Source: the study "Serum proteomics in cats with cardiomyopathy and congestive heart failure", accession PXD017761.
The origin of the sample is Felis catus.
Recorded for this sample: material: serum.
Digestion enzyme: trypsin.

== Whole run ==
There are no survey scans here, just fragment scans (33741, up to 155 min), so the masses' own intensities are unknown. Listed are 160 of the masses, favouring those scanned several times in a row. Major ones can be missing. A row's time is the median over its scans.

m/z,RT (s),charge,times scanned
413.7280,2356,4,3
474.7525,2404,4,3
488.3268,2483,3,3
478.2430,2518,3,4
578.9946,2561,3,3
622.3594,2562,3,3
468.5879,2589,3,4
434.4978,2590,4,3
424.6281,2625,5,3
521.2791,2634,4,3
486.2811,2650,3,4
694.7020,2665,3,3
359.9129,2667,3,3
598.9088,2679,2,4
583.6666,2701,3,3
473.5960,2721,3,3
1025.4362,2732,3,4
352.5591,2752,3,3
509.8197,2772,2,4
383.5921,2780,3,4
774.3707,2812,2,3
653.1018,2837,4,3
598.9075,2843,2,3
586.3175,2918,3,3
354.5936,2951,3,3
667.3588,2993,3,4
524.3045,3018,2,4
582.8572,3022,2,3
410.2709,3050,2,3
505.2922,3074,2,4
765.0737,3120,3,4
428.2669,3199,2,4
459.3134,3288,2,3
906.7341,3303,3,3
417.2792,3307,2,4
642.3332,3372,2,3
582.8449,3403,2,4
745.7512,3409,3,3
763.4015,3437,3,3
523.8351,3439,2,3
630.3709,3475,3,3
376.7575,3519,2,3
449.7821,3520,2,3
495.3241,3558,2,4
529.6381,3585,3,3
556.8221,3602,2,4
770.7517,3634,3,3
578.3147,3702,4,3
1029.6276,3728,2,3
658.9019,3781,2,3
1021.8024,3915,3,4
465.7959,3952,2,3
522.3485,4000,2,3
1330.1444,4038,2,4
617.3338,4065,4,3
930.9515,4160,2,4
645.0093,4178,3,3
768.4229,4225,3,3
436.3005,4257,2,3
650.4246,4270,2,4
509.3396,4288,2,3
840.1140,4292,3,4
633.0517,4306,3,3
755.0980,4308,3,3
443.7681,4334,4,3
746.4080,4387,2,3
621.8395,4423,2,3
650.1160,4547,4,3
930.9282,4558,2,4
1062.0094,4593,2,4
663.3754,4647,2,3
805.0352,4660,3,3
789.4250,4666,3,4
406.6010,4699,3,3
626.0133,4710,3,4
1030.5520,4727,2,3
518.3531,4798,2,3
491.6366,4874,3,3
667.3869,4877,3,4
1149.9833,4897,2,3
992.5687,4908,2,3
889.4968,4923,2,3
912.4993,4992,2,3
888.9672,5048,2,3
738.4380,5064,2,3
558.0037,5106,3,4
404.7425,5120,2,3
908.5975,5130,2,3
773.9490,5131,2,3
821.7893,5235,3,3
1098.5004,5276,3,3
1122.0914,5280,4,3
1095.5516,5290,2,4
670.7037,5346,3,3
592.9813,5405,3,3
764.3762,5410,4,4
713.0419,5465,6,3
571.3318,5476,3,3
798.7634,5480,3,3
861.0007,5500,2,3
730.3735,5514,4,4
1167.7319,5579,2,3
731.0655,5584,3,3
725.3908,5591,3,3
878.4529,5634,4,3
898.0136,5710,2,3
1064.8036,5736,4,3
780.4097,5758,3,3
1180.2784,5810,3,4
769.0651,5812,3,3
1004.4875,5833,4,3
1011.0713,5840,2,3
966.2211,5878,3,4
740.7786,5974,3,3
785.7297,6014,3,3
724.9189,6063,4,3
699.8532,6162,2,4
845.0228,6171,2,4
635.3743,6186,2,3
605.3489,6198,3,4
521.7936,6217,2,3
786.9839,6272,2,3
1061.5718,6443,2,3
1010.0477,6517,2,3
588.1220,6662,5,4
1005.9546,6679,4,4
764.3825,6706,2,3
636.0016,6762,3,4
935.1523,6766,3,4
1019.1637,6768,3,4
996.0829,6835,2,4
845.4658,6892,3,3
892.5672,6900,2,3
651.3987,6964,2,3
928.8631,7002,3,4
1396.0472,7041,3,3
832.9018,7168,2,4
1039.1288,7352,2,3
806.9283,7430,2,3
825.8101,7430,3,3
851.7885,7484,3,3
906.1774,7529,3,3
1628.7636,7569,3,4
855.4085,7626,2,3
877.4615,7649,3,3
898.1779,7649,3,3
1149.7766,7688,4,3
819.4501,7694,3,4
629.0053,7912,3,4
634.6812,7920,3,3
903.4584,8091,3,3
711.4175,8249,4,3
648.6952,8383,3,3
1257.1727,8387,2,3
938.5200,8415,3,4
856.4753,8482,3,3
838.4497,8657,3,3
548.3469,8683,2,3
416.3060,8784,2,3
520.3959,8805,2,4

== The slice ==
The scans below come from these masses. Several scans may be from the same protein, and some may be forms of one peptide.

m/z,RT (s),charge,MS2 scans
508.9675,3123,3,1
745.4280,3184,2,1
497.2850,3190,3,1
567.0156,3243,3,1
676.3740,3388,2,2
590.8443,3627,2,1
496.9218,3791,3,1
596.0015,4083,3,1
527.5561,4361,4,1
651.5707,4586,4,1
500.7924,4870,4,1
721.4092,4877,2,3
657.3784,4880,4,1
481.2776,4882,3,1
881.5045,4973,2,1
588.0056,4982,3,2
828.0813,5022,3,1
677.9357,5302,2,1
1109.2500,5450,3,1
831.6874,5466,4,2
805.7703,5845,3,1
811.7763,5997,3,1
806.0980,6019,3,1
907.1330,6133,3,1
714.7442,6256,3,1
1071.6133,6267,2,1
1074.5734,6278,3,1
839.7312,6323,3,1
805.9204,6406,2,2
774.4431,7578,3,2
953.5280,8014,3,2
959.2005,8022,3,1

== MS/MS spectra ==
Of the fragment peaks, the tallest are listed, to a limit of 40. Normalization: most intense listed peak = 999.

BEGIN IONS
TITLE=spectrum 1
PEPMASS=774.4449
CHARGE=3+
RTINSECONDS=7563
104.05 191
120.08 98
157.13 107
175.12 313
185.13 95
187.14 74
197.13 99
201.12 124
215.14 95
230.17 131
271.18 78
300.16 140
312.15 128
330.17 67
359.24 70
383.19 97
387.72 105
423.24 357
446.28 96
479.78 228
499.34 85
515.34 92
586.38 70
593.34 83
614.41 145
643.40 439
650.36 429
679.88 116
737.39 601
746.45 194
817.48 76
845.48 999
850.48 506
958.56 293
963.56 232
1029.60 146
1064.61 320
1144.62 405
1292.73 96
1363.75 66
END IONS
Assignments: {"y(1)": 175.12, "y(3)": 359.24, "y(4)": 446.28, "y(5)": 593.34, "y(6)": 650.36, "y(7)": 737.39, "y(8)": 850.48, "y(9)": 963.56, "y(10)": 1064.61, "y(12)": 1292.73, "y(13)": 1363.75, "b(3)": 499.34, "b(4)": 586.38, "b(5)": 643.40, "b(7)": 845.48, "b(8)": 958.56, "b(9)": 1029.60, "b(10)": 1144.62, "y(2)-NH3": 271.18, "a(7)": 817.48, "internal AI-CO": 157.13, "internal AI": 185.13, "internal IT-CO": 187.14, "internal IT-H2O": 197.13, "internal LS": 201.12, "internal IT": 215.14, "internal IAD": 300.16, "internal DIT-H2O": 312.15, "internal DIT": 330.17, "imm. M": 104.05, "imm. F": 120.08, "intact tag": 230.17}
Best candidate: (+229.16)-VGLSGMAIADITLLSGFSALR
Probability: 99%
Competing matches: none
From: C4a anaphylatoxin (A0ABI7YU38)

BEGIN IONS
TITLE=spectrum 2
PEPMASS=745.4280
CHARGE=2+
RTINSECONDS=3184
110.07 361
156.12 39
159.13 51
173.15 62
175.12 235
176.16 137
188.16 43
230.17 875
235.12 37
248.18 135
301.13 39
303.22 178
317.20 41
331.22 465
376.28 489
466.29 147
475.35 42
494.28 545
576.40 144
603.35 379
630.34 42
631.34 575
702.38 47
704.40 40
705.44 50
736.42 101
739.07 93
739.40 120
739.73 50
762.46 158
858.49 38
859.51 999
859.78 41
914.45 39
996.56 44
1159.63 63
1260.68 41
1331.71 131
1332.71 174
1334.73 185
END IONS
Assignments: {"y(1)": 376.28, "y(2)": 475.35, "y(3)": 576.40, "y(4)": 705.44, "y(5)": 762.46, "y(6)": 859.51, "y(7)": 996.56, "y(8)": 1159.63, "b(1)": 331.22, "b(2)": 494.28, "b(3)": 631.34, "b(6)": 914.45, "a(1)": 303.22, "a(2)": 466.29, "a(3)": 603.35, "precursor-H2O++": 736.42, "internal HP": 235.12, "internal YH": 301.13, "imm. H": 110.07, "intact tag": 230.17}
Best candidate: (+229.16)-TYHPGETVK(+229.16)
Probability: 99%
Competing matches: none
From: C4a anaphylatoxin (A0ABI7YU38)

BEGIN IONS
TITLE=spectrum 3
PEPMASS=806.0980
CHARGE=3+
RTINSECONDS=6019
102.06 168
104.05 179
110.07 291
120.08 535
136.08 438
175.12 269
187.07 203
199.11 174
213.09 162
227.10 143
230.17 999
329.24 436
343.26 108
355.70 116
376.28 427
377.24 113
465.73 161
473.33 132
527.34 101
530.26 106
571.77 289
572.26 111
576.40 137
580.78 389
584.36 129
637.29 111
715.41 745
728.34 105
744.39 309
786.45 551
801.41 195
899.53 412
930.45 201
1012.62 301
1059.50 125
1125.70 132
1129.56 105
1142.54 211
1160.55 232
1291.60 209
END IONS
Assignments: {"y(1)": 175.12, "y(7)": 715.41, "y(8)": 786.45, "y(9)": 899.53, "y(10)": 1012.62, "y(11)": 1125.70, "b(1)": 329.24, "b(3)": 527.34, "b(4)": 584.36, "b(5)": 744.39, "b(6)": 801.41, "b(7)": 930.45, "b(8)": 1059.50, "b(9)": 1160.55, "b(10)": 1291.60, "b(9)-H2O": 1142.54, "internal GE": 187.07, "internal PT": 199.11, "imm. E": 102.06, "imm. M": 104.05, "intact tag": 230.17}
Best candidate: (+229.16)-VPTGC(+57.02)GEQ(+0.98)TMILLAPTLAASR
Probability: 99%
Competing matches: none
From: C4a anaphylatoxin (A0ABI7YU38)

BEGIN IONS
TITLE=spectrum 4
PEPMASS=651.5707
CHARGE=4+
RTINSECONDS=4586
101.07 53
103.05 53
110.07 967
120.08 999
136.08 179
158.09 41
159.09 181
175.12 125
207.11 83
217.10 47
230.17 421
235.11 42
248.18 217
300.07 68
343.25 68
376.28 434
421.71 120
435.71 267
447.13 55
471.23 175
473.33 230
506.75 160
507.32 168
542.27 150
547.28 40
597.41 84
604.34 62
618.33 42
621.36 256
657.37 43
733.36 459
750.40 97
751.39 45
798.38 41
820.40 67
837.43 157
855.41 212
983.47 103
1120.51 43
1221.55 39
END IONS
Assignments: {"y(1)": 175.12, "y(7)": 798.38, "y(8)": 855.41, "y(9)": 983.47, "b(4)": 618.33, "b(5)": 733.36, "b(6)++": 435.71, "b(7)++": 471.23, "b(8)++": 506.75, "b(9)++": 542.27, "y(1)-NH3": 158.09, "internal SF-CO": 207.11, "internal SF-H2O": 217.10, "internal SF": 235.11, "imm. Q": 101.07, "imm. H": 110.07, "imm. F": 120.08, "imm. W": 159.09, "intact tag": 230.17}
Best candidate: (+229.16)-SETADHAAAWLTHQGSFQGGFR
Probability: 99%
Competing matches: none
From: C4a anaphylatoxin (A0ABI7YU38)

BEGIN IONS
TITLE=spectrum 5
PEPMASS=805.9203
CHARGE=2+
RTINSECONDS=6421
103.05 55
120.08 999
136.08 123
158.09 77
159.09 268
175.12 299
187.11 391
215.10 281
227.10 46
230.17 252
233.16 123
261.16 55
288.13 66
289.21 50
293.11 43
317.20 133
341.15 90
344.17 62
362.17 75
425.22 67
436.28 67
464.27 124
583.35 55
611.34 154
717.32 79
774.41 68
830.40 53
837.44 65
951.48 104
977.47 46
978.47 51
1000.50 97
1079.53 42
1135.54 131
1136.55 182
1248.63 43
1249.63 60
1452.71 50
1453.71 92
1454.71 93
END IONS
Assignments: {"y(1)": 175.12, "y(5)": 774.41, "y(7)": 1000.50, "b(1)": 317.20, "b(2)": 464.27, "b(3)": 611.34, "b(5)": 837.44, "b(6)": 951.48, "y(1)-NH3": 158.09, "y(2)-NH3": 344.17, "a(1)": 289.21, "a(2)": 436.28, "a(3)": 583.35, "internal PE": 227.10, "internal PEN": 341.15, "imm. F": 120.08, "imm. W": 159.09, "intact tag": 230.17}
Best candidate: (+229.16)-SFFPENWLWR
Probability: 99%
Competing matches: none
From: C4a anaphylatoxin (A0ABI7YU38)

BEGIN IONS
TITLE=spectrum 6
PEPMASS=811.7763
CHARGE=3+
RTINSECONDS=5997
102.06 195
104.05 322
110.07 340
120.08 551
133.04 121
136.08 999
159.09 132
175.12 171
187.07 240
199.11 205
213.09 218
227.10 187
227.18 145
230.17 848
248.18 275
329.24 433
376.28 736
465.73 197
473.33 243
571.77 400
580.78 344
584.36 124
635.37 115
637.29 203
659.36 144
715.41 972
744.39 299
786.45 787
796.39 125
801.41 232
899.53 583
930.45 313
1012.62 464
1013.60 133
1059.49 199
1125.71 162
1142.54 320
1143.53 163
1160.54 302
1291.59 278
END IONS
Assignments: {"y(1)": 175.12, "y(7)": 715.41, "y(8)": 786.45, "y(9)": 899.53, "y(10)": 1012.62, "y(11)": 1125.71, "b(1)": 329.24, "b(4)": 584.36, "b(5)": 744.39, "b(6)": 801.41, "b(7)": 930.45, "b(8)": 1059.49, "b(9)": 1160.54, "b(9)-H2O": 1142.54, "b(9)-NH3": 1143.53, "internal GE": 187.07, "internal PT": 199.11, "internal IL": 227.18, "imm. E": 102.06, "imm. M": 104.05, "imm. C(cam)": 133.04, "intact tag": 230.17}
Best candidate: (+229.16)-VPTGC(+57.02)GEQ(+0.98)TM(+15.99)ILLAPTLAASR at M+1
Probability: 80%
Competing matches: (+229.16)-VPTGC(+57.02)GEQTM(+15.99)ILLAPTLAASR at M+2 (5%)
From: C4a anaphylatoxin (A0ABI7YU38)

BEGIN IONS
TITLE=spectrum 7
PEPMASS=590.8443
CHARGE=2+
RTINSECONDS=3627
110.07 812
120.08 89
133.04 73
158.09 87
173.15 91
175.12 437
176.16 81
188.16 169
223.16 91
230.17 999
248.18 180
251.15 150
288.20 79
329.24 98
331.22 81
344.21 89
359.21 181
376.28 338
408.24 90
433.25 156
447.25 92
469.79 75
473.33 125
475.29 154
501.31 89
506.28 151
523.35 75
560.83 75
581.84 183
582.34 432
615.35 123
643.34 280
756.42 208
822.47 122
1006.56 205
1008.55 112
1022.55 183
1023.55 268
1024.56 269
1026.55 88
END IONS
Assignments: {"y(1)": 175.12, "y(2)": 288.20, "y(6)": 822.47, "b(1)": 359.21, "b(2)": 506.28, "b(3)": 643.34, "b(4)": 756.42, "b(5)++": 447.25, "b(6)": 1006.56, "y(1)-NH3": 158.09, "y(3)-NH3": 408.24, "a(1)": 331.22, "a(3)": 615.35, "precursor-H2O++": 581.84, "internal HL-CO": 223.16, "internal HL": 251.15, "imm. H": 110.07, "imm. F": 120.08, "intact tag": 230.17}
Best candidate: (+229.16)-EFHLHLR
Probability: 99%
Competing matches: none
From: C4a anaphylatoxin (A0ABI7YU38)

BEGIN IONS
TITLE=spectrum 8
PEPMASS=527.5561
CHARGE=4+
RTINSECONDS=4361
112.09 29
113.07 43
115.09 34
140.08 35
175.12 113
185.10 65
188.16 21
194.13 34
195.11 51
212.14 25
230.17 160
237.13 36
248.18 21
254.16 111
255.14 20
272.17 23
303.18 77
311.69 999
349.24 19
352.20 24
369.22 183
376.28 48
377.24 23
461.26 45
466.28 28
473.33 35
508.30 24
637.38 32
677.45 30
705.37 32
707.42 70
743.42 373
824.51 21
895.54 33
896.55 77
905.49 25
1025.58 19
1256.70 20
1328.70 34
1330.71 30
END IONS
Assignments: {"y(1)": 175.12, "y(2)": 272.17, "y(3)": 369.22, "y(5)++": 311.69, "b(3)": 461.26, "b(5)": 705.37, "b(7)": 905.49, "b(10)++": 637.38, "b(12)++": 743.42, "y(2)-H2O": 254.16, "y(3)-NH3": 352.20, "y(4)-NH3": 508.30, "y(5)-NH3++": 303.18, "internal PP": 195.11, "imm. R-NH3": 112.09, "intact tag": 230.17}
Best candidate: (+229.16)-SGSPFLSIVRPDPRPPR
Probability: 99%
Competing matches: none
From: C4a anaphylatoxin (A0ABI7YU38)

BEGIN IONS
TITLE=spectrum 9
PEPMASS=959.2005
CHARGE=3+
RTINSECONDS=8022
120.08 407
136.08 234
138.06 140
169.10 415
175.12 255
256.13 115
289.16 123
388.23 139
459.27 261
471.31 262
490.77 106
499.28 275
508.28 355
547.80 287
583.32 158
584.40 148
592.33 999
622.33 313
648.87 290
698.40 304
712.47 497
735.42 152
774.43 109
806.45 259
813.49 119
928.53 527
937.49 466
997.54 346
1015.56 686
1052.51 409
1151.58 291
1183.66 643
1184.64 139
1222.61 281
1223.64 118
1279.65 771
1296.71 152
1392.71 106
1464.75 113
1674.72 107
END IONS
Assignments: {"y(1)": 175.12, "y(3)": 289.16, "y(4)": 388.23, "y(5)": 459.27, "y(6)": 622.33, "y(7)": 735.42, "y(8)": 806.45, "y(9)": 937.49, "y(10)": 1052.51, "y(11)": 1151.58, "y(12)": 1222.61, "y(13)": 1279.65, "y(14)": 1392.71, "b(2)": 471.31, "b(3)": 584.40, "b(4)": 712.47, "b(5)": 813.49, "b(6)": 928.53, "b(7)": 1015.56, "b(7)-H2O": 997.54, "imm. Y": 136.08}
Best candidate: (+229.16)-LQLQTDSP(+15.99)ALVALGAVDMALYAVGGR at M+1
Probability: 75%
Competing matches: (+229.16)-LQLQTDSPALVALGAVDM(+15.99)ALYAVGGR at M+1 (15%)
From: C4a anaphylatoxin (A0ABI7YU38)

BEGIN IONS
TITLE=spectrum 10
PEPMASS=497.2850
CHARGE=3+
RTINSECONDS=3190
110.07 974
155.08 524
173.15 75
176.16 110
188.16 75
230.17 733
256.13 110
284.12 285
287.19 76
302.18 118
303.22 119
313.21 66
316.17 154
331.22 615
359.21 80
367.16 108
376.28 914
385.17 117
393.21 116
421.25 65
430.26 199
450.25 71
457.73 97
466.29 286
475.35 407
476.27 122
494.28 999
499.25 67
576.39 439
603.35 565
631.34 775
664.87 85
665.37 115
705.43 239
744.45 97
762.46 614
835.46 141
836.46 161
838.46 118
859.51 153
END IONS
Same neutral mass as scan 2, in a different charge state and at about the same time. Recurring here: scan 2's b(2), b(3), y(1), y(2), y(3), y(4), y(5) and y(6).
Assignments: {"y(1)": 376.28, "y(2)": 475.35, "y(3)": 576.39, "y(4)": 705.43, "y(5)": 762.46, "y(6)": 859.51, "y(6)++": 430.26, "b(1)": 331.22, "b(2)": 494.28, "b(3)": 631.34, "b(3)++": 316.17, "b(5)++": 393.21, "b(6)++": 457.73, "y(5)-H2O": 744.45, "y(6)-H2O++": 421.25, "b(2)-H2O": 476.27, "b(7)-H2O++": 499.25, "a(1)": 303.22, "a(2)": 466.29, "a(3)": 603.35, "internal PG": 155.08, "internal PGE": 284.12, "internal PGET": 385.17, "imm. H": 110.07, "intact tag": 230.17}
Best candidate: (+229.16)-TYHPGETVK(+229.16)
Probability: 99%
Competing matches: none
From: C4a anaphylatoxin (A0ABI7YU38)

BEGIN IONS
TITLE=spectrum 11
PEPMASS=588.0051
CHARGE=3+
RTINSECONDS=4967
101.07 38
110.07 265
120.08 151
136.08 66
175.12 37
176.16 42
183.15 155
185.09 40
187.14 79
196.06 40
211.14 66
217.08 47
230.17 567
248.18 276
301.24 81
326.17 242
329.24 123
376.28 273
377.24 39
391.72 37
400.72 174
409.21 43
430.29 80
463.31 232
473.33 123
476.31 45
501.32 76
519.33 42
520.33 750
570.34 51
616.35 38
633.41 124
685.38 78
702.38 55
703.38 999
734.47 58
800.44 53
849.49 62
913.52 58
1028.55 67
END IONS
Assignments: {"y(1)": 376.28, "y(2)": 463.31, "y(3)": 520.33, "y(4)": 633.41, "y(5)": 734.47, "y(6)": 849.49, "b(1)": 329.24, "b(2)": 430.29, "b(3)": 501.32, "b(5)": 703.38, "b(6)": 800.44, "b(7)": 913.52, "b(8)": 1028.55, "b(4)-H2O": 570.34, "b(5)-H2O": 685.38, "a(1)": 301.24, "a(3)": 473.33, "internal PL-CO": 183.15, "internal PL": 211.14, "internal DT": 217.08, "internal DPL": 326.17, "intact tag": 230.17}
Best candidate: (+229.16)-VTASDPLDTLGSK(+229.16)
Probability: 99%
Competing matches: none
From: C4a anaphylatoxin (A0ABI7YU38)

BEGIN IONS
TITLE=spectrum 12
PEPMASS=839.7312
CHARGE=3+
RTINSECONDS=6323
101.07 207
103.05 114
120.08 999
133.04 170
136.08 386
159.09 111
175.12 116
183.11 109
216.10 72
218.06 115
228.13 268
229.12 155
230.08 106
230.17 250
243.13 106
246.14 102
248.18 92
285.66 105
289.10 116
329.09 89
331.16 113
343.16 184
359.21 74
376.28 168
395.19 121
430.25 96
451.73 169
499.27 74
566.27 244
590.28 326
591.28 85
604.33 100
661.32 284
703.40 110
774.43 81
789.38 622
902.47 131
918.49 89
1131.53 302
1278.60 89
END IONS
Assignments: {"y(2)": 246.14, "b(1)": 359.21, "b(2)": 430.25, "b(3)": 590.28, "b(4)": 661.32, "b(5)": 789.38, "b(6)": 902.47, "b(8)": 1131.53, "b(9)": 1278.60, "y(2)-H2O": 228.13, "y(2)-NH3": 229.12, "internal SQ": 216.10, "internal GC(+57.02)": 218.06, "internal ND": 230.08, "internal LE": 243.13, "internal C(+57.02)Q": 289.10, "internal LND": 343.16, "imm. Q": 101.07, "imm. F": 120.08, "imm. C(cam)": 133.04, "imm. Y": 136.08, "intact tag": 230.17}
Best candidate: (+229.16)-EAC(+57.02)AQLNDFLEVYGSQGC(+57.02)QV
Probability: 90%
Competing matches: none
From: C4a anaphylatoxin (A0ABI7YU38)

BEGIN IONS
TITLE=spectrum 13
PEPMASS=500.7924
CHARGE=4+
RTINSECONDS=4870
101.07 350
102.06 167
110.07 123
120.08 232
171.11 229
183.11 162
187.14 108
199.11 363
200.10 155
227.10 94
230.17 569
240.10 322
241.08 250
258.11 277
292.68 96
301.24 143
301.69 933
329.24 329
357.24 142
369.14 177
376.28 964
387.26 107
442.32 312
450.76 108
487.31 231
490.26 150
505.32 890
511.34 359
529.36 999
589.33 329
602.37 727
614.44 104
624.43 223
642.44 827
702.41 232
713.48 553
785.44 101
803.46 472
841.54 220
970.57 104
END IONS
Assignments: {"y(1)": 376.28, "y(2)": 505.32, "y(3)": 602.37, "y(3)++": 301.69, "b(1)": 329.24, "b(2)": 442.32, "b(3)": 529.36, "b(4)": 642.44, "b(5)": 713.48, "b(6)": 841.54, "b(7)": 970.57, "y(2)-H2O": 487.31, "y(3)-H2O++": 292.68, "y(6)-H2O": 785.44, "b(3)-H2O": 511.34, "b(4)-H2O": 624.43, "a(1)": 301.24, "a(4)": 614.44, "internal PE-CO": 199.11, "internal AQ": 200.10, "internal PE": 227.10, "internal QE-H2O": 240.10, "internal QE": 258.11, "imm. Q": 101.07, "imm. E": 102.06, "intact tag": 230.17}
Best candidate: (+229.16)-VLSLAQEQVGGSPEK(+229.16)
Probability: 99%
Competing matches: none
From: C4a anaphylatoxin (A0ABI7YU38)

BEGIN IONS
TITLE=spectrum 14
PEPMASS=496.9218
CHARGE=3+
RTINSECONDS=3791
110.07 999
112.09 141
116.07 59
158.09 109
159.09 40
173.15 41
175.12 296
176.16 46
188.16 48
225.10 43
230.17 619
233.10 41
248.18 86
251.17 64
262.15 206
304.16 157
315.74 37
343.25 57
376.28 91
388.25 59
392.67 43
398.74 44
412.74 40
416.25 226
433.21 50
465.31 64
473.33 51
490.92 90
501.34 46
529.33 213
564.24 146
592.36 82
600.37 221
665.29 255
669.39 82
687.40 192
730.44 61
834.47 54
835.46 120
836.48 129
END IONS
Assignments: {"y(1)": 175.12, "y(2)": 304.16, "y(3)": 433.21, "y(4)": 564.24, "y(5)": 665.29, "b(1)": 416.25, "b(2)": 529.33, "b(3)": 600.37, "b(4)": 687.40, "b(5)++": 412.74, "y(1)-NH3": 158.09, "y(6)-H2O++": 392.67, "b(4)-H2O": 669.39, "a(1)": 388.25, "a(2)": 501.34, "precursor-H2O+++": 490.92, "internal SH": 225.10, "internal TM": 233.10, "imm. H": 110.07, "imm. R-NH3": 112.09, "imm. W": 159.09, "intact tag": 230.17}
Best candidate: (+229.16)-WIASHTMEER
Probability: 99%
Competing matches: none
From: C4a anaphylatoxin (A0ABI7YU38)

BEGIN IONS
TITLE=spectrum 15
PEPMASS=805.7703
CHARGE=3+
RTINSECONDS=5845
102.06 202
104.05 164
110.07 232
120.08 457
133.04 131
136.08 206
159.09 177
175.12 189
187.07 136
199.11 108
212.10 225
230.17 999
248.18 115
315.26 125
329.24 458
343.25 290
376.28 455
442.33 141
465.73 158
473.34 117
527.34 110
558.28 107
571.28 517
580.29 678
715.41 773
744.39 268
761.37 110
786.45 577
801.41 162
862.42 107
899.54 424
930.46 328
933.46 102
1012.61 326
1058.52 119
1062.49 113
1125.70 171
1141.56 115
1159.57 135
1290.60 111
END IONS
Compared with scan 3, the neutral mass is about 0.98 Da lighter. Recurring here: that scan's b(6), b(7), y(1), y(7), y(8), y(9), y(10) and y(11). Shifted by that mass: that scan's b(8) to 1058.52, b(9) to 1159.57, b(10) to 1290.60.
Assignments: {"y(1)": 175.12, "y(7)": 715.41, "y(8)": 786.45, "y(9)": 899.54, "y(10)": 1012.61, "y(11)": 1125.70, "b(1)": 329.24, "b(3)": 527.34, "b(5)": 744.39, "b(6)": 801.41, "b(7)": 930.46, "b(8)": 1058.52, "b(9)": 1159.57, "b(10)": 1290.60, "b(9)-H2O": 1141.56, "internal GE": 187.07, "internal PT": 199.11, "imm. E": 102.06, "imm. M": 104.05, "imm. C(cam)": 133.04, "intact tag": 230.17}
Best candidate: (+229.16)-VPTGC(+57.02)GEQTMILLAPTLAASR
Probability: 99%
Competing matches: none
From: C4a anaphylatoxin (A0ABI7YU38)

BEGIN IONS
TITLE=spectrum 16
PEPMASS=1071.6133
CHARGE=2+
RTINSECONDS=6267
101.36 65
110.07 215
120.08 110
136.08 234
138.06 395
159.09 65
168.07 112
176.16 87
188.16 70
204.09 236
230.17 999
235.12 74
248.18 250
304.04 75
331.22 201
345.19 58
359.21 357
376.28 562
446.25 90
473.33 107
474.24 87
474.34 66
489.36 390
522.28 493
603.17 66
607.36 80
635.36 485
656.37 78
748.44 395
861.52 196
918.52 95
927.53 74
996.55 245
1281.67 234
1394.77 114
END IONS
Assignments: {"y(1)": 376.28, "y(2)": 489.36, "y(7)": 996.55, "y(10)": 1281.67, "y(11)": 1394.77, "b(1)": 359.21, "b(2)": 522.28, "b(3)": 635.36, "b(4)": 748.44, "b(5)": 861.52, "a(1)": 331.22, "a(3)": 607.36, "imm. Y": 136.08, "intact tag": 230.17}
Best candidate: (+229.16)-EYLILGLDGATYDLK(+229.16)
Probability: 99%
Competing matches: none
From: C4a anaphylatoxin (A0ABI7YU38)

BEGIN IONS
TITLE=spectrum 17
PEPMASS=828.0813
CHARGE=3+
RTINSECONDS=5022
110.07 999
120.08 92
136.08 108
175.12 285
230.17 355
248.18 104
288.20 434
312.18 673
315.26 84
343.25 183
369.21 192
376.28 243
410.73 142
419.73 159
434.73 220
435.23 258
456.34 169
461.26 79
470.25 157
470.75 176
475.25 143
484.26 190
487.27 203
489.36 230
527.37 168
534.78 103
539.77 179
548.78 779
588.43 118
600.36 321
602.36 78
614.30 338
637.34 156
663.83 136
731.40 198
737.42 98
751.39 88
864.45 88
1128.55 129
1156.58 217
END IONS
Assignments: {"y(1)": 175.12, "y(2)": 312.18, "y(5)": 637.34, "y(6)": 751.39, "y(9)": 1156.58, "b(3)": 487.27, "b(4)": 600.36, "b(5)": 737.42, "b(5)++": 369.21, "b(6)++": 419.73, "b(7)++": 484.26, "b(8)++": 548.78, "b(9)++": 614.30, "b(10)++": 663.83, "b(6)-H2O++": 410.73, "b(7)-H2O++": 475.25, "b(8)-H2O++": 539.77, "imm. H": 110.07, "imm. Y": 136.08, "intact tag": 230.17}
Best candidate: (+229.16)-EGAIHTEEMVYELNPLDHR
Probability: 99%
Competing matches: none
From: C4a anaphylatoxin (A0ABI7YU38)

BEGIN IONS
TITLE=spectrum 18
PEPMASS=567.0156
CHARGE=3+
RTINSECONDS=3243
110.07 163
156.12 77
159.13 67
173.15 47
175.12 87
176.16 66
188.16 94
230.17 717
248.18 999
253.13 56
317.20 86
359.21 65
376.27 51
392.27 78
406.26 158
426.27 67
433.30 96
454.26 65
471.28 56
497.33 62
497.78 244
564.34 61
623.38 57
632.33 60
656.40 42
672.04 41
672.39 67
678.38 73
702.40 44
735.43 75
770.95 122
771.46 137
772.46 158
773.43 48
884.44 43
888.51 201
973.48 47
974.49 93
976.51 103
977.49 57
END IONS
Assignments: {"y(1)": 376.27, "y(2)": 433.30, "y(3)": 564.34, "y(4)": 678.38, "y(6)": 888.51, "y(7)++": 623.38, "b(1)": 317.20, "b(2)": 454.26, "b(3)++": 406.26, "a(2)": 426.27, "imm. H": 110.07, "intact tag": 230.17}
Best candidate: (+229.16)-SHK(+229.16)PLNMGK(+229.16)
Probability: 99%
Competing matches: none
From: C4a anaphylatoxin (A0ABI7YU38)

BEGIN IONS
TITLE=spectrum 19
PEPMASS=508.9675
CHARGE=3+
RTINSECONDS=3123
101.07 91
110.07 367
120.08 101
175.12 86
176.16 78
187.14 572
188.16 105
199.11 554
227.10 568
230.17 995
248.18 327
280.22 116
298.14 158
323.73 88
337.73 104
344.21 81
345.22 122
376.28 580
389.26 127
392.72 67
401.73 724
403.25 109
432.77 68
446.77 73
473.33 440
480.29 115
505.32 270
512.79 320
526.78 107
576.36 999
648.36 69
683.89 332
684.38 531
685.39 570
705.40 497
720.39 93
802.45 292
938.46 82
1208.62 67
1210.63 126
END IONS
Assignments: {"y(1)": 376.28, "y(2)": 473.33, "y(4)": 720.39, "y(6)": 938.46, "b(2)++": 337.73, "b(3)++": 403.25, "b(4)++": 446.77, "b(5)++": 526.78, "intact tag": 230.17}
Best candidate: (+229.16)-K(+229.16)SMSC(+57.02)PK(+229.16)
Probability: 90%
Competing matches: none
From: C4a anaphylatoxin (A0ABI7YU38)

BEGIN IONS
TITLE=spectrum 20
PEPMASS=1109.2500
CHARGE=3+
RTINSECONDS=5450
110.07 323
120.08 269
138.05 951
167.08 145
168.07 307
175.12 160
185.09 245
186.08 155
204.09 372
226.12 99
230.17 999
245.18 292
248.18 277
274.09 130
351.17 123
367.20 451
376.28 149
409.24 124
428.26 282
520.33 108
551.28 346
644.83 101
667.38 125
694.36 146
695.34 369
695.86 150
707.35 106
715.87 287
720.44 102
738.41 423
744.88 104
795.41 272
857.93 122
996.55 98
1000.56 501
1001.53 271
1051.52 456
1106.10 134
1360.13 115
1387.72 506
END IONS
Assignments: {"y(1)": 376.28, "y(3)": 520.33, "y(5)": 720.44, "y(7)": 996.55, "b(10)++": 715.87, "b(13)++": 857.93, "b(10)-NH3++": 707.35, "imm. H": 110.07, "imm. F": 120.08, "intact tag": 230.17}
Best candidate: (+229.16)-SHELQLNNHQVQGLEEELEFSLGSK(+229.16) at M+2
Probability: 85%
Competing matches: none
From: C4a anaphylatoxin (A0ABI7YU38)

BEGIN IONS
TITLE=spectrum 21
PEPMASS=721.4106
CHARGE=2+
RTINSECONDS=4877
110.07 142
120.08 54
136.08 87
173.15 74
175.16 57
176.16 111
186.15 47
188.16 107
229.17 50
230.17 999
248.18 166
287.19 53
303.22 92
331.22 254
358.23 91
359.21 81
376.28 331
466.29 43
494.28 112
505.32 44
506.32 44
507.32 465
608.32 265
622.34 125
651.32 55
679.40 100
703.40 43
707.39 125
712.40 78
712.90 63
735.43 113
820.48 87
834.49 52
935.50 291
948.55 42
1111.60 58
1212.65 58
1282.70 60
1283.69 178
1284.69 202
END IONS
Assignments: {"y(1)": 376.28, "y(2)": 507.32, "y(3)": 622.34, "y(4)": 735.43, "y(5)": 834.49, "y(7)": 1111.60, "b(1)": 331.22, "b(2)": 494.28, "b(3)": 608.32, "b(4)": 707.39, "b(5)": 820.48, "b(6)": 935.50, "y(4)-H2O++": 359.21, "a(1)": 303.22, "a(2)": 466.29, "a(4)": 679.40, "precursor-H2O++": 712.40, "precursor-NH3++": 712.90, "imm. Y": 136.08, "intact tag": 230.17}
Best candidate: (+229.16)-TYNVLDMK(+229.16)
Probability: 99%
Competing matches: none
From: C4a anaphylatoxin (A0ABI7YU38)

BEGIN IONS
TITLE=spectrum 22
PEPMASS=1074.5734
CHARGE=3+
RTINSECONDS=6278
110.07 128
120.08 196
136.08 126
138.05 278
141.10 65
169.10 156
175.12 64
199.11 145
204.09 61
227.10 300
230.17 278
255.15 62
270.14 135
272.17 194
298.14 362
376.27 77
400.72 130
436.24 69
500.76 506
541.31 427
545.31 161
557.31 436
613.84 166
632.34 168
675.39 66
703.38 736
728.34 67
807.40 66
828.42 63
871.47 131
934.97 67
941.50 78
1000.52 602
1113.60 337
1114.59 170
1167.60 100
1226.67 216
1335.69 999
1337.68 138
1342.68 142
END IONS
Assignments: none
Best candidate: no reliable match

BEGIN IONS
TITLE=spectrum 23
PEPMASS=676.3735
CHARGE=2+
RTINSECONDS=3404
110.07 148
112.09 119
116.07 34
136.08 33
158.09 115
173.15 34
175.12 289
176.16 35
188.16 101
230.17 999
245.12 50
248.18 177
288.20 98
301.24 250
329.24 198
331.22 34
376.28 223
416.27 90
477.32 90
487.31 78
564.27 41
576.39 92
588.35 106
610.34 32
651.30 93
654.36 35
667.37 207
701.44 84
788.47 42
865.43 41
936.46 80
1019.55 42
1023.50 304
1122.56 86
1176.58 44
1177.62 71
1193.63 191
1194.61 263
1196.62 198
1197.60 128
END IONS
Assignments: {"y(1)": 175.12, "y(6)": 564.27, "y(7)": 651.30, "y(9)": 865.43, "y(10)": 936.46, "y(11)": 1023.50, "b(1)": 329.24, "b(2)": 416.27, "b(3)": 487.31, "b(4)": 588.35, "b(5)": 701.44, "b(6)": 788.47, "b(9)": 1019.55, "b(11)": 1177.62, "y(1)-NH3": 158.09, "y(2)-NH3": 245.12, "a(1)": 301.24, "precursor-H2O++": 667.37, "imm. R-NH3": 112.09, "intact tag": 230.17}
Best candidate: (+229.16)-VSATLSSGSASR
Probability: 99%
Competing matches: none
From: C4a anaphylatoxin (A0ABI7YU38)

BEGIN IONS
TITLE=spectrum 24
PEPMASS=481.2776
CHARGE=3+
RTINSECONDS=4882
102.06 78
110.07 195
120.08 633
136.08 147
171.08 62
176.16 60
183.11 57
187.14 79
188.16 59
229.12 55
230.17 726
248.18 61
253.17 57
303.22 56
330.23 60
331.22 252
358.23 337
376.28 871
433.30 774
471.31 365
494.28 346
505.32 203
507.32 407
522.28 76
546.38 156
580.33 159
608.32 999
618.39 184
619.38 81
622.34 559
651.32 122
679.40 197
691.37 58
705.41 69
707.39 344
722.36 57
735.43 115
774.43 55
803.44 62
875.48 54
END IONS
The same neutral mass as scan 21, at another charge and at about the same time. Shared peaks include that scan's b(1), b(2), b(3), b(4), y(1), y(2), y(3) and y(4).
Assignments: {"y(1)": 376.28, "y(2)": 507.32, "y(3)": 622.34, "y(4)": 735.43, "b(1)": 331.22, "b(2)": 494.28, "b(3)": 608.32, "b(4)": 707.39, "a(1)": 303.22, "a(3)": 580.33, "a(4)": 679.40, "internal LD": 229.12, "imm. Y": 136.08, "intact tag": 230.17}
Best candidate: (+229.16)-TYNVLDMK(+229.16)
Probability: 99%
Competing matches: none
From: C4a anaphylatoxin (A0ABI7YU38)

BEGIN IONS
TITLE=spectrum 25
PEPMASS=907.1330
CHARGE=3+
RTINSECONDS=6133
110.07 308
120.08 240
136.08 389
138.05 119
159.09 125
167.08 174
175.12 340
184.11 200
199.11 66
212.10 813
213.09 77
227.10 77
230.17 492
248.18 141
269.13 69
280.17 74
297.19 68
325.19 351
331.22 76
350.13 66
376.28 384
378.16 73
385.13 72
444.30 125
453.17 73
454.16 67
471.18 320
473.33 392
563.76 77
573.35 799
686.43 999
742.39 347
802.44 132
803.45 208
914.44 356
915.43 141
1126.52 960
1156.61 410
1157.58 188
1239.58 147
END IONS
Assignments: {"y(1)": 175.12, "y(6)": 742.39, "y(8)": 914.44, "y(10)": 1126.52, "y(10)++": 563.76, "b(1)": 331.22, "b(2)": 444.30, "b(3)": 573.35, "b(4)": 686.43, "b(9)": 1156.61, "internal PN-CO": 184.11, "internal PN": 212.10, "internal DP": 213.09, "internal PGN": 269.13, "internal PNI": 325.19, "internal DFS": 350.13, "internal PDGD": 385.13, "internal PGNSD": 471.18, "imm. F": 120.08, "intact tag": 230.17}
Best candidate: (+229.16)-TLEIPGNSDPNIIPDGDFSSFVR
Probability: 90%
Competing matches: none
From: C4a anaphylatoxin (A0ABI7YU38)

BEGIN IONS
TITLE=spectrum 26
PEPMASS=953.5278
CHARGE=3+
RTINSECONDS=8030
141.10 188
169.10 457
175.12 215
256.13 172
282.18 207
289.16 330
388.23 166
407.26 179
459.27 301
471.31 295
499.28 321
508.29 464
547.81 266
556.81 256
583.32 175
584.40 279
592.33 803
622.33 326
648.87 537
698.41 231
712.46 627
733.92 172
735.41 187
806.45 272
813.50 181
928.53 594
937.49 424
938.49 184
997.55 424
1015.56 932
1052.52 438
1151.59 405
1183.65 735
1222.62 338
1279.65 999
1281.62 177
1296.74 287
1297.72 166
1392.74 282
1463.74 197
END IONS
Assignments: {"y(1)": 175.12, "y(3)": 289.16, "y(4)": 388.23, "y(5)": 459.27, "y(6)": 622.33, "y(7)": 735.41, "y(8)": 806.45, "y(9)": 937.49, "y(10)": 1052.52, "y(11)": 1151.59, "y(12)": 1222.62, "y(13)": 1279.65, "y(14)": 1392.74, "b(2)": 471.31, "b(3)": 584.40, "b(4)": 712.46, "b(5)": 813.50, "b(6)": 928.53, "b(7)": 1015.56, "b(9)": 1183.65, "b(10)": 1296.74, "b(7)-H2O": 997.55, "internal PA-CO": 141.10, "internal PA": 169.10, "internal SPA": 256.13, "internal PAL": 282.18}
Best candidate: (+229.16)-LQLQTDSPALVALGAVDMALYAVGGR
Probability: 99%
Competing matches: none
From: C4a anaphylatoxin (A0ABI7YU38)

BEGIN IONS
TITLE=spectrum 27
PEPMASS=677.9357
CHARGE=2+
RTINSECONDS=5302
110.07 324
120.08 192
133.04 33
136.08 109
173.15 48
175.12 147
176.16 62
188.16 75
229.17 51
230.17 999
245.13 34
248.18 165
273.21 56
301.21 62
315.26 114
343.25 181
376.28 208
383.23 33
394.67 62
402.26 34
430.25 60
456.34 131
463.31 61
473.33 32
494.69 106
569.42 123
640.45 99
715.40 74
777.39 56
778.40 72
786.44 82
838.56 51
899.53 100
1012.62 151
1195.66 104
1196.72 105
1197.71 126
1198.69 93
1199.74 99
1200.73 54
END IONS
Against scan 15, this peptide measures about 1060.43 Da lighter. The peaks in common include scan 15's y(1), y(7), y(8), y(9) and y(10).
Assignments: {"y(1)": 175.12, "y(7)": 715.40, "y(8)": 786.44, "y(9)": 899.53, "y(10)": 1012.62, "b(1)": 343.25, "b(2)": 456.34, "b(3)": 569.42, "b(4)": 640.45, "b(6)": 838.56, "y(2)-NH3": 245.13, "a(1)": 315.26, "internal LAPT": 383.23, "intact tag": 230.17}
Best candidate: (+229.16)-ILLAPTLAASR
Probability: 99%
Competing matches: none
From: C4a anaphylatoxin (A0ABI7YU38)

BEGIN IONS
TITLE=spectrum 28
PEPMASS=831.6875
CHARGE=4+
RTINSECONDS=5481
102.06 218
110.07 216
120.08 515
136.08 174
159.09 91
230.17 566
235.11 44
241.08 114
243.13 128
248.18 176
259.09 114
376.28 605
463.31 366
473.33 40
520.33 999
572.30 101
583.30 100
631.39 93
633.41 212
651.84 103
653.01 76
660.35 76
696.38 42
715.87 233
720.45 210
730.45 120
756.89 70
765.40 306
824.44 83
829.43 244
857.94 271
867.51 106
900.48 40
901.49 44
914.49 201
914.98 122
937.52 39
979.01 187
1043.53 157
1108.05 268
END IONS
Assignments: {"y(1)": 376.28, "y(2)": 463.31, "y(3)": 520.33, "y(4)": 633.41, "y(5)": 720.45, "y(6)": 867.51, "b(3)": 583.30, "b(4)": 696.38, "b(5)": 824.44, "b(6)": 937.52, "b(9)++": 651.84, "b(10)++": 715.87, "b(11)++": 765.40, "b(12)++": 829.43, "b(13)++": 857.94, "b(13)+++": 572.30, "b(14)++": 914.49, "b(15)++": 979.01, "b(15)+++": 653.01, "b(16)++": 1043.53, "b(17)++": 1108.05, "b(11)-NH3++": 756.89, "internal FS": 235.11, "internal EE-H2O": 241.08, "internal EL": 243.13, "internal EE": 259.09, "imm. E": 102.06, "imm. H": 110.07, "imm. F": 120.08, "intact tag": 230.17}
Best candidate: (+229.16)-SHELQLNNHQVQGLEEELEFSLGSK(+229.16)
Probability: 99%
Competing matches: none
From: C4a anaphylatoxin (A0ABI7YU38)

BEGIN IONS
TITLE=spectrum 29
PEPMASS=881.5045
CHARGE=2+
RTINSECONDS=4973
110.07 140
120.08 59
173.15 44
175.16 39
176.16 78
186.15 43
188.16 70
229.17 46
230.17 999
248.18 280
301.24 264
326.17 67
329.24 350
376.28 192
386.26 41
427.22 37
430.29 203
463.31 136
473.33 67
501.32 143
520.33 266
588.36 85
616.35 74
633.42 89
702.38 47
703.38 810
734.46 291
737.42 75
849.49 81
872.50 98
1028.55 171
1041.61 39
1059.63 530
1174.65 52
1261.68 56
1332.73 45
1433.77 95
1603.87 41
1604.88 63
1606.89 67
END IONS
Same neutral mass as scan 11, at another charge and at about the same time. Recurring here: scan 11's b(5), b(8), y(1), y(2), y(3), y(4), y(5) and y(6).
Assignments: {"y(1)": 376.28, "y(2)": 463.31, "y(3)": 520.33, "y(4)": 633.42, "y(5)": 734.46, "y(6)": 849.49, "y(8)": 1059.63, "y(9)": 1174.65, "y(10)": 1261.68, "y(11)": 1332.73, "y(12)": 1433.77, "b(1)": 329.24, "b(2)": 430.29, "b(3)": 501.32, "b(4)": 588.36, "b(5)": 703.38, "b(8)": 1028.55, "y(8)-H2O": 1041.61, "a(1)": 301.24, "a(3)": 473.33, "precursor-H2O++": 872.50, "internal DPL": 326.17, "intact tag": 230.17}
Best candidate: (+229.16)-VTASDPLDTLGSK(+229.16)
Probability: 99%
Competing matches: none
From: C4a anaphylatoxin (A0ABI7YU38)

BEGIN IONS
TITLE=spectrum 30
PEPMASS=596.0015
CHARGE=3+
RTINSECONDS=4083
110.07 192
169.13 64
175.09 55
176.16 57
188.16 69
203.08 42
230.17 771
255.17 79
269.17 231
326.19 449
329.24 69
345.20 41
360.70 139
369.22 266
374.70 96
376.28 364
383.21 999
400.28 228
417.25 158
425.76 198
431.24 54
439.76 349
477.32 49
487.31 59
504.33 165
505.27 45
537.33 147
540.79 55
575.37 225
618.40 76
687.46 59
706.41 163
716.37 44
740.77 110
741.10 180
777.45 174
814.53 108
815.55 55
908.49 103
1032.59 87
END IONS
Assignments: {"y(1)": 376.28, "y(2)": 504.33, "y(3)": 575.37, "y(4)": 706.41, "y(5)": 777.45, "y(6)": 908.49, "b(1)": 329.24, "b(2)": 400.28, "b(3)": 537.33, "b(3)++": 269.17, "b(4)++": 326.19, "b(5)++": 383.21, "b(6)++": 439.76, "b(7)++": 505.27, "b(8)++": 540.79, "y(2)-NH3": 487.31, "y(4)-NH3++": 345.20, "b(5)-NH3++": 374.70, "b(6)-NH3++": 431.24, "internal MA-CO": 175.09, "internal MA": 203.08, "imm. H": 110.07, "intact tag": 230.17}
Best candidate: (+229.16)-VAHNNLMAMAQK(+229.16)
Probability: 99%
Competing matches: none
From: C4a anaphylatoxin (A0ABI7YU38)

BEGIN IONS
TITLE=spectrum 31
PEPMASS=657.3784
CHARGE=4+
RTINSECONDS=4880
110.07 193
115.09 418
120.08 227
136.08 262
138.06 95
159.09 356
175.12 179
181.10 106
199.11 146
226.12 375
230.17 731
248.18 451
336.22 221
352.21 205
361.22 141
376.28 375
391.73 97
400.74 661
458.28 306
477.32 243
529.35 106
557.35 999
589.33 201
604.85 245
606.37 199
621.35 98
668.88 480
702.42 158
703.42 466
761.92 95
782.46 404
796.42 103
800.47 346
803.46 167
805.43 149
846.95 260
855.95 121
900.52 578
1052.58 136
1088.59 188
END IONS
Assignments: {"y(1)": 376.28, "y(2)": 477.32, "y(3)": 606.37, "y(4)": 703.42, "y(4)++": 352.21, "y(5)": 800.47, "y(5)++": 400.74, "b(3)": 621.35, "b(6)++": 604.85, "b(7)++": 668.88, "b(8)++": 761.92, "b(9)++": 805.43, "y(5)-H2O": 782.46, "y(5)-H2O++": 391.73, "b(9)-H2O++": 796.42, "b(10)-H2O++": 846.95, "imm. Y": 136.08, "imm. W": 159.09, "intact tag": 230.17}
Best candidate: (+229.16)-YLDK(+229.16)TEQWSTLPPETK(+229.16) at M+3
Probability: 90%
Competing matches: none
From: C4a anaphylatoxin (A0ABI7YU38)

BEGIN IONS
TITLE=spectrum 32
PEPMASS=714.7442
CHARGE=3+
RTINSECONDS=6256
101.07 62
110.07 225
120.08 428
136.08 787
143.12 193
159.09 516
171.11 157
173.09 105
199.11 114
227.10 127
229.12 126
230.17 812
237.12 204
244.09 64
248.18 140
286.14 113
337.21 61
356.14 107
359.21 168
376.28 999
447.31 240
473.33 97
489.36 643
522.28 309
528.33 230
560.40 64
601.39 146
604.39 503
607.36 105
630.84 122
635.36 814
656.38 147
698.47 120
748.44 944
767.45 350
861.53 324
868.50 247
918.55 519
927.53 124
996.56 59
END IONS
The same neutral mass as scan 16, at another charge and at about the same time. The peaks in common include scan 16's b(1), b(2), b(3), b(4), b(5), y(1), y(2) and y(7).
Assignments: {"y(1)": 376.28, "y(2)": 489.36, "y(3)": 604.39, "y(4)": 767.45, "y(5)": 868.50, "y(7)": 996.56, "b(1)": 359.21, "b(2)": 522.28, "b(3)": 635.36, "b(4)": 748.44, "b(5)": 861.53, "b(6)": 918.55, "internal LG-CO": 143.12, "internal LG": 171.11, "internal AT": 173.09, "internal LD": 229.12, "internal DGA": 244.09, "internal GLD": 286.14, "imm. Y": 136.08, "intact tag": 230.17}
Best candidate: (+229.16)-EYLILGLDGATYDLK(+229.16)
Probability: 99%
Competing matches: none
From: C4a anaphylatoxin (A0ABI7YU38)

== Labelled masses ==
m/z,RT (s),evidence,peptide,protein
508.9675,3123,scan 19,(+229.16)-K(+229.16)SMSC(+57.02)PK(+229.16),C4a anaphylatoxin (A0ABI7YU38)
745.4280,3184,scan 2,(+229.16)-TYHPGETVK(+229.16),C4a anaphylatoxin (A0ABI7YU38)
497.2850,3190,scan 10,(+229.16)-TYHPGETVK(+229.16),C4a anaphylatoxin (A0ABI7YU38)
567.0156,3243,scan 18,(+229.16)-SHK(+229.16)PLNMGK(+229.16),C4a anaphylatoxin (A0ABI7YU38)
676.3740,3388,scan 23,(+229.16)-VSATLSSGSASR,C4a anaphylatoxin (A0ABI7YU38)
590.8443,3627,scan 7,(+229.16)-EFHLHLR,C4a anaphylatoxin (A0ABI7YU38)
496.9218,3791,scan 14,(+229.16)-WIASHTMEER,C4a anaphylatoxin (A0ABI7YU38)
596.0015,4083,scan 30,(+229.16)-VAHNNLMAMAQK(+229.16),C4a anaphylatoxin (A0ABI7YU38)
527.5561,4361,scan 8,(+229.16)-SGSPFLSIVRPDPRPPR,C4a anaphylatoxin (A0ABI7YU38)
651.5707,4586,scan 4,(+229.16)-SETADHAAAWLTHQGSFQGGFR,C4a anaphylatoxin (A0ABI7YU38)
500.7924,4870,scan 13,(+229.16)-VLSLAQEQVGGSPEK(+229.16),C4a anaphylatoxin (A0ABI7YU38)
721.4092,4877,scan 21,(+229.16)-TYNVLDMK(+229.16),C4a anaphylatoxin (A0ABI7YU38)
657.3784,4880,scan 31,(+229.16)-YLDK(+229.16)TEQWSTLPPETK(+229.16) at M+3,C4a anaphylatoxin (A0ABI7YU38)
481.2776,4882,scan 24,(+229.16)-TYNVLDMK(+229.16),C4a anaphylatoxin (A0ABI7YU38)
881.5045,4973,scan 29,(+229.16)-VTASDPLDTLGSK(+229.16),C4a anaphylatoxin (A0ABI7YU38)
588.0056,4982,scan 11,(+229.16)-VTASDPLDTLGSK(+229.16),C4a anaphylatoxin (A0ABI7YU38)
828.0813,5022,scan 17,(+229.16)-EGAIHTEEMVYELNPLDHR,C4a anaphylatoxin (A0ABI7YU38)
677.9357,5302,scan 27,(+229.16)-ILLAPTLAASR,C4a anaphylatoxin (A0ABI7YU38)
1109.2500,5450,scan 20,(+229.16)-SHELQLNNHQVQGLEEELEFSLGSK(+229.16) at M+2,C4a anaphylatoxin (A0ABI7YU38)
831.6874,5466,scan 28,(+229.16)-SHELQLNNHQVQGLEEELEFSLGSK(+229.16),C4a anaphylatoxin (A0ABI7YU38)
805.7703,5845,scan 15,(+229.16)-VPTGC(+57.02)GEQTMILLAPTLAASR,C4a anaphylatoxin (A0ABI7YU38)
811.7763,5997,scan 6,(+229.16)-VPTGC(+57.02)GEQ(+0.98)TM(+15.99)ILLAPTLAASR at M+1 (uncertain),C4a anaphylatoxin (A0ABI7YU38)
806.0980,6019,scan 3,(+229.16)-VPTGC(+57.02)GEQ(+0.98)TMILLAPTLAASR,C4a anaphylatoxin (A0ABI7YU38)
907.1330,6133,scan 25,(+229.16)-TLEIPGNSDPNIIPDGDFSSFVR,C4a anaphylatoxin (A0ABI7YU38)
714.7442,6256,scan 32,(+229.16)-EYLILGLDGATYDLK(+229.16),C4a anaphylatoxin (A0ABI7YU38)
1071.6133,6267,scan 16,(+229.16)-EYLILGLDGATYDLK(+229.16),C4a anaphylatoxin (A0ABI7YU38)
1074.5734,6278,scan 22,unlabelled,-
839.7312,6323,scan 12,(+229.16)-EAC(+57.02)AQLNDFLEVYGSQGC(+57.02)QV,C4a anaphylatoxin (A0ABI7YU38)
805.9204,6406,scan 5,(+229.16)-SFFPENWLWR,C4a anaphylatoxin (A0ABI7YU38)
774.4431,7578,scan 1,(+229.16)-VGLSGMAIADITLLSGFSALR,C4a anaphylatoxin (A0ABI7YU38)
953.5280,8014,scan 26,(+229.16)-LQLQTDSPALVALGAVDMALYAVGGR,C4a anaphylatoxin (A0ABI7YU38)
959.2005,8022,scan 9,(+229.16)-LQLQTDSP(+15.99)ALVALGAVDMALYAVGGR at M+1 (site uncertain),C4a anaphylatoxin (A0ABI7YU38)

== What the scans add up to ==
- Scans 1, 2, 3, 4, 5, 6, 7, 8, 9, 10, 11, 12, 13, 14, 15, 16, 17, 18, 19, 20, 21, 23, 24, 25, 26, 27, 28, 29, 30, 31 and 32: 23 peptides of C4a anaphylatoxin (A0ABI7YU38). These scans cover residues 510-521, 571-587, 684-727, 769-775, 880-889, 936-942, 1040-1058, 1061-1096, 1110-1146, 1189-1203, 1316-1327, 1383-1404, 1420-1429, 1445-1469, 1487-1494, 1582-1602, 1786-1800 and 1829-1848 of its 1848 residues.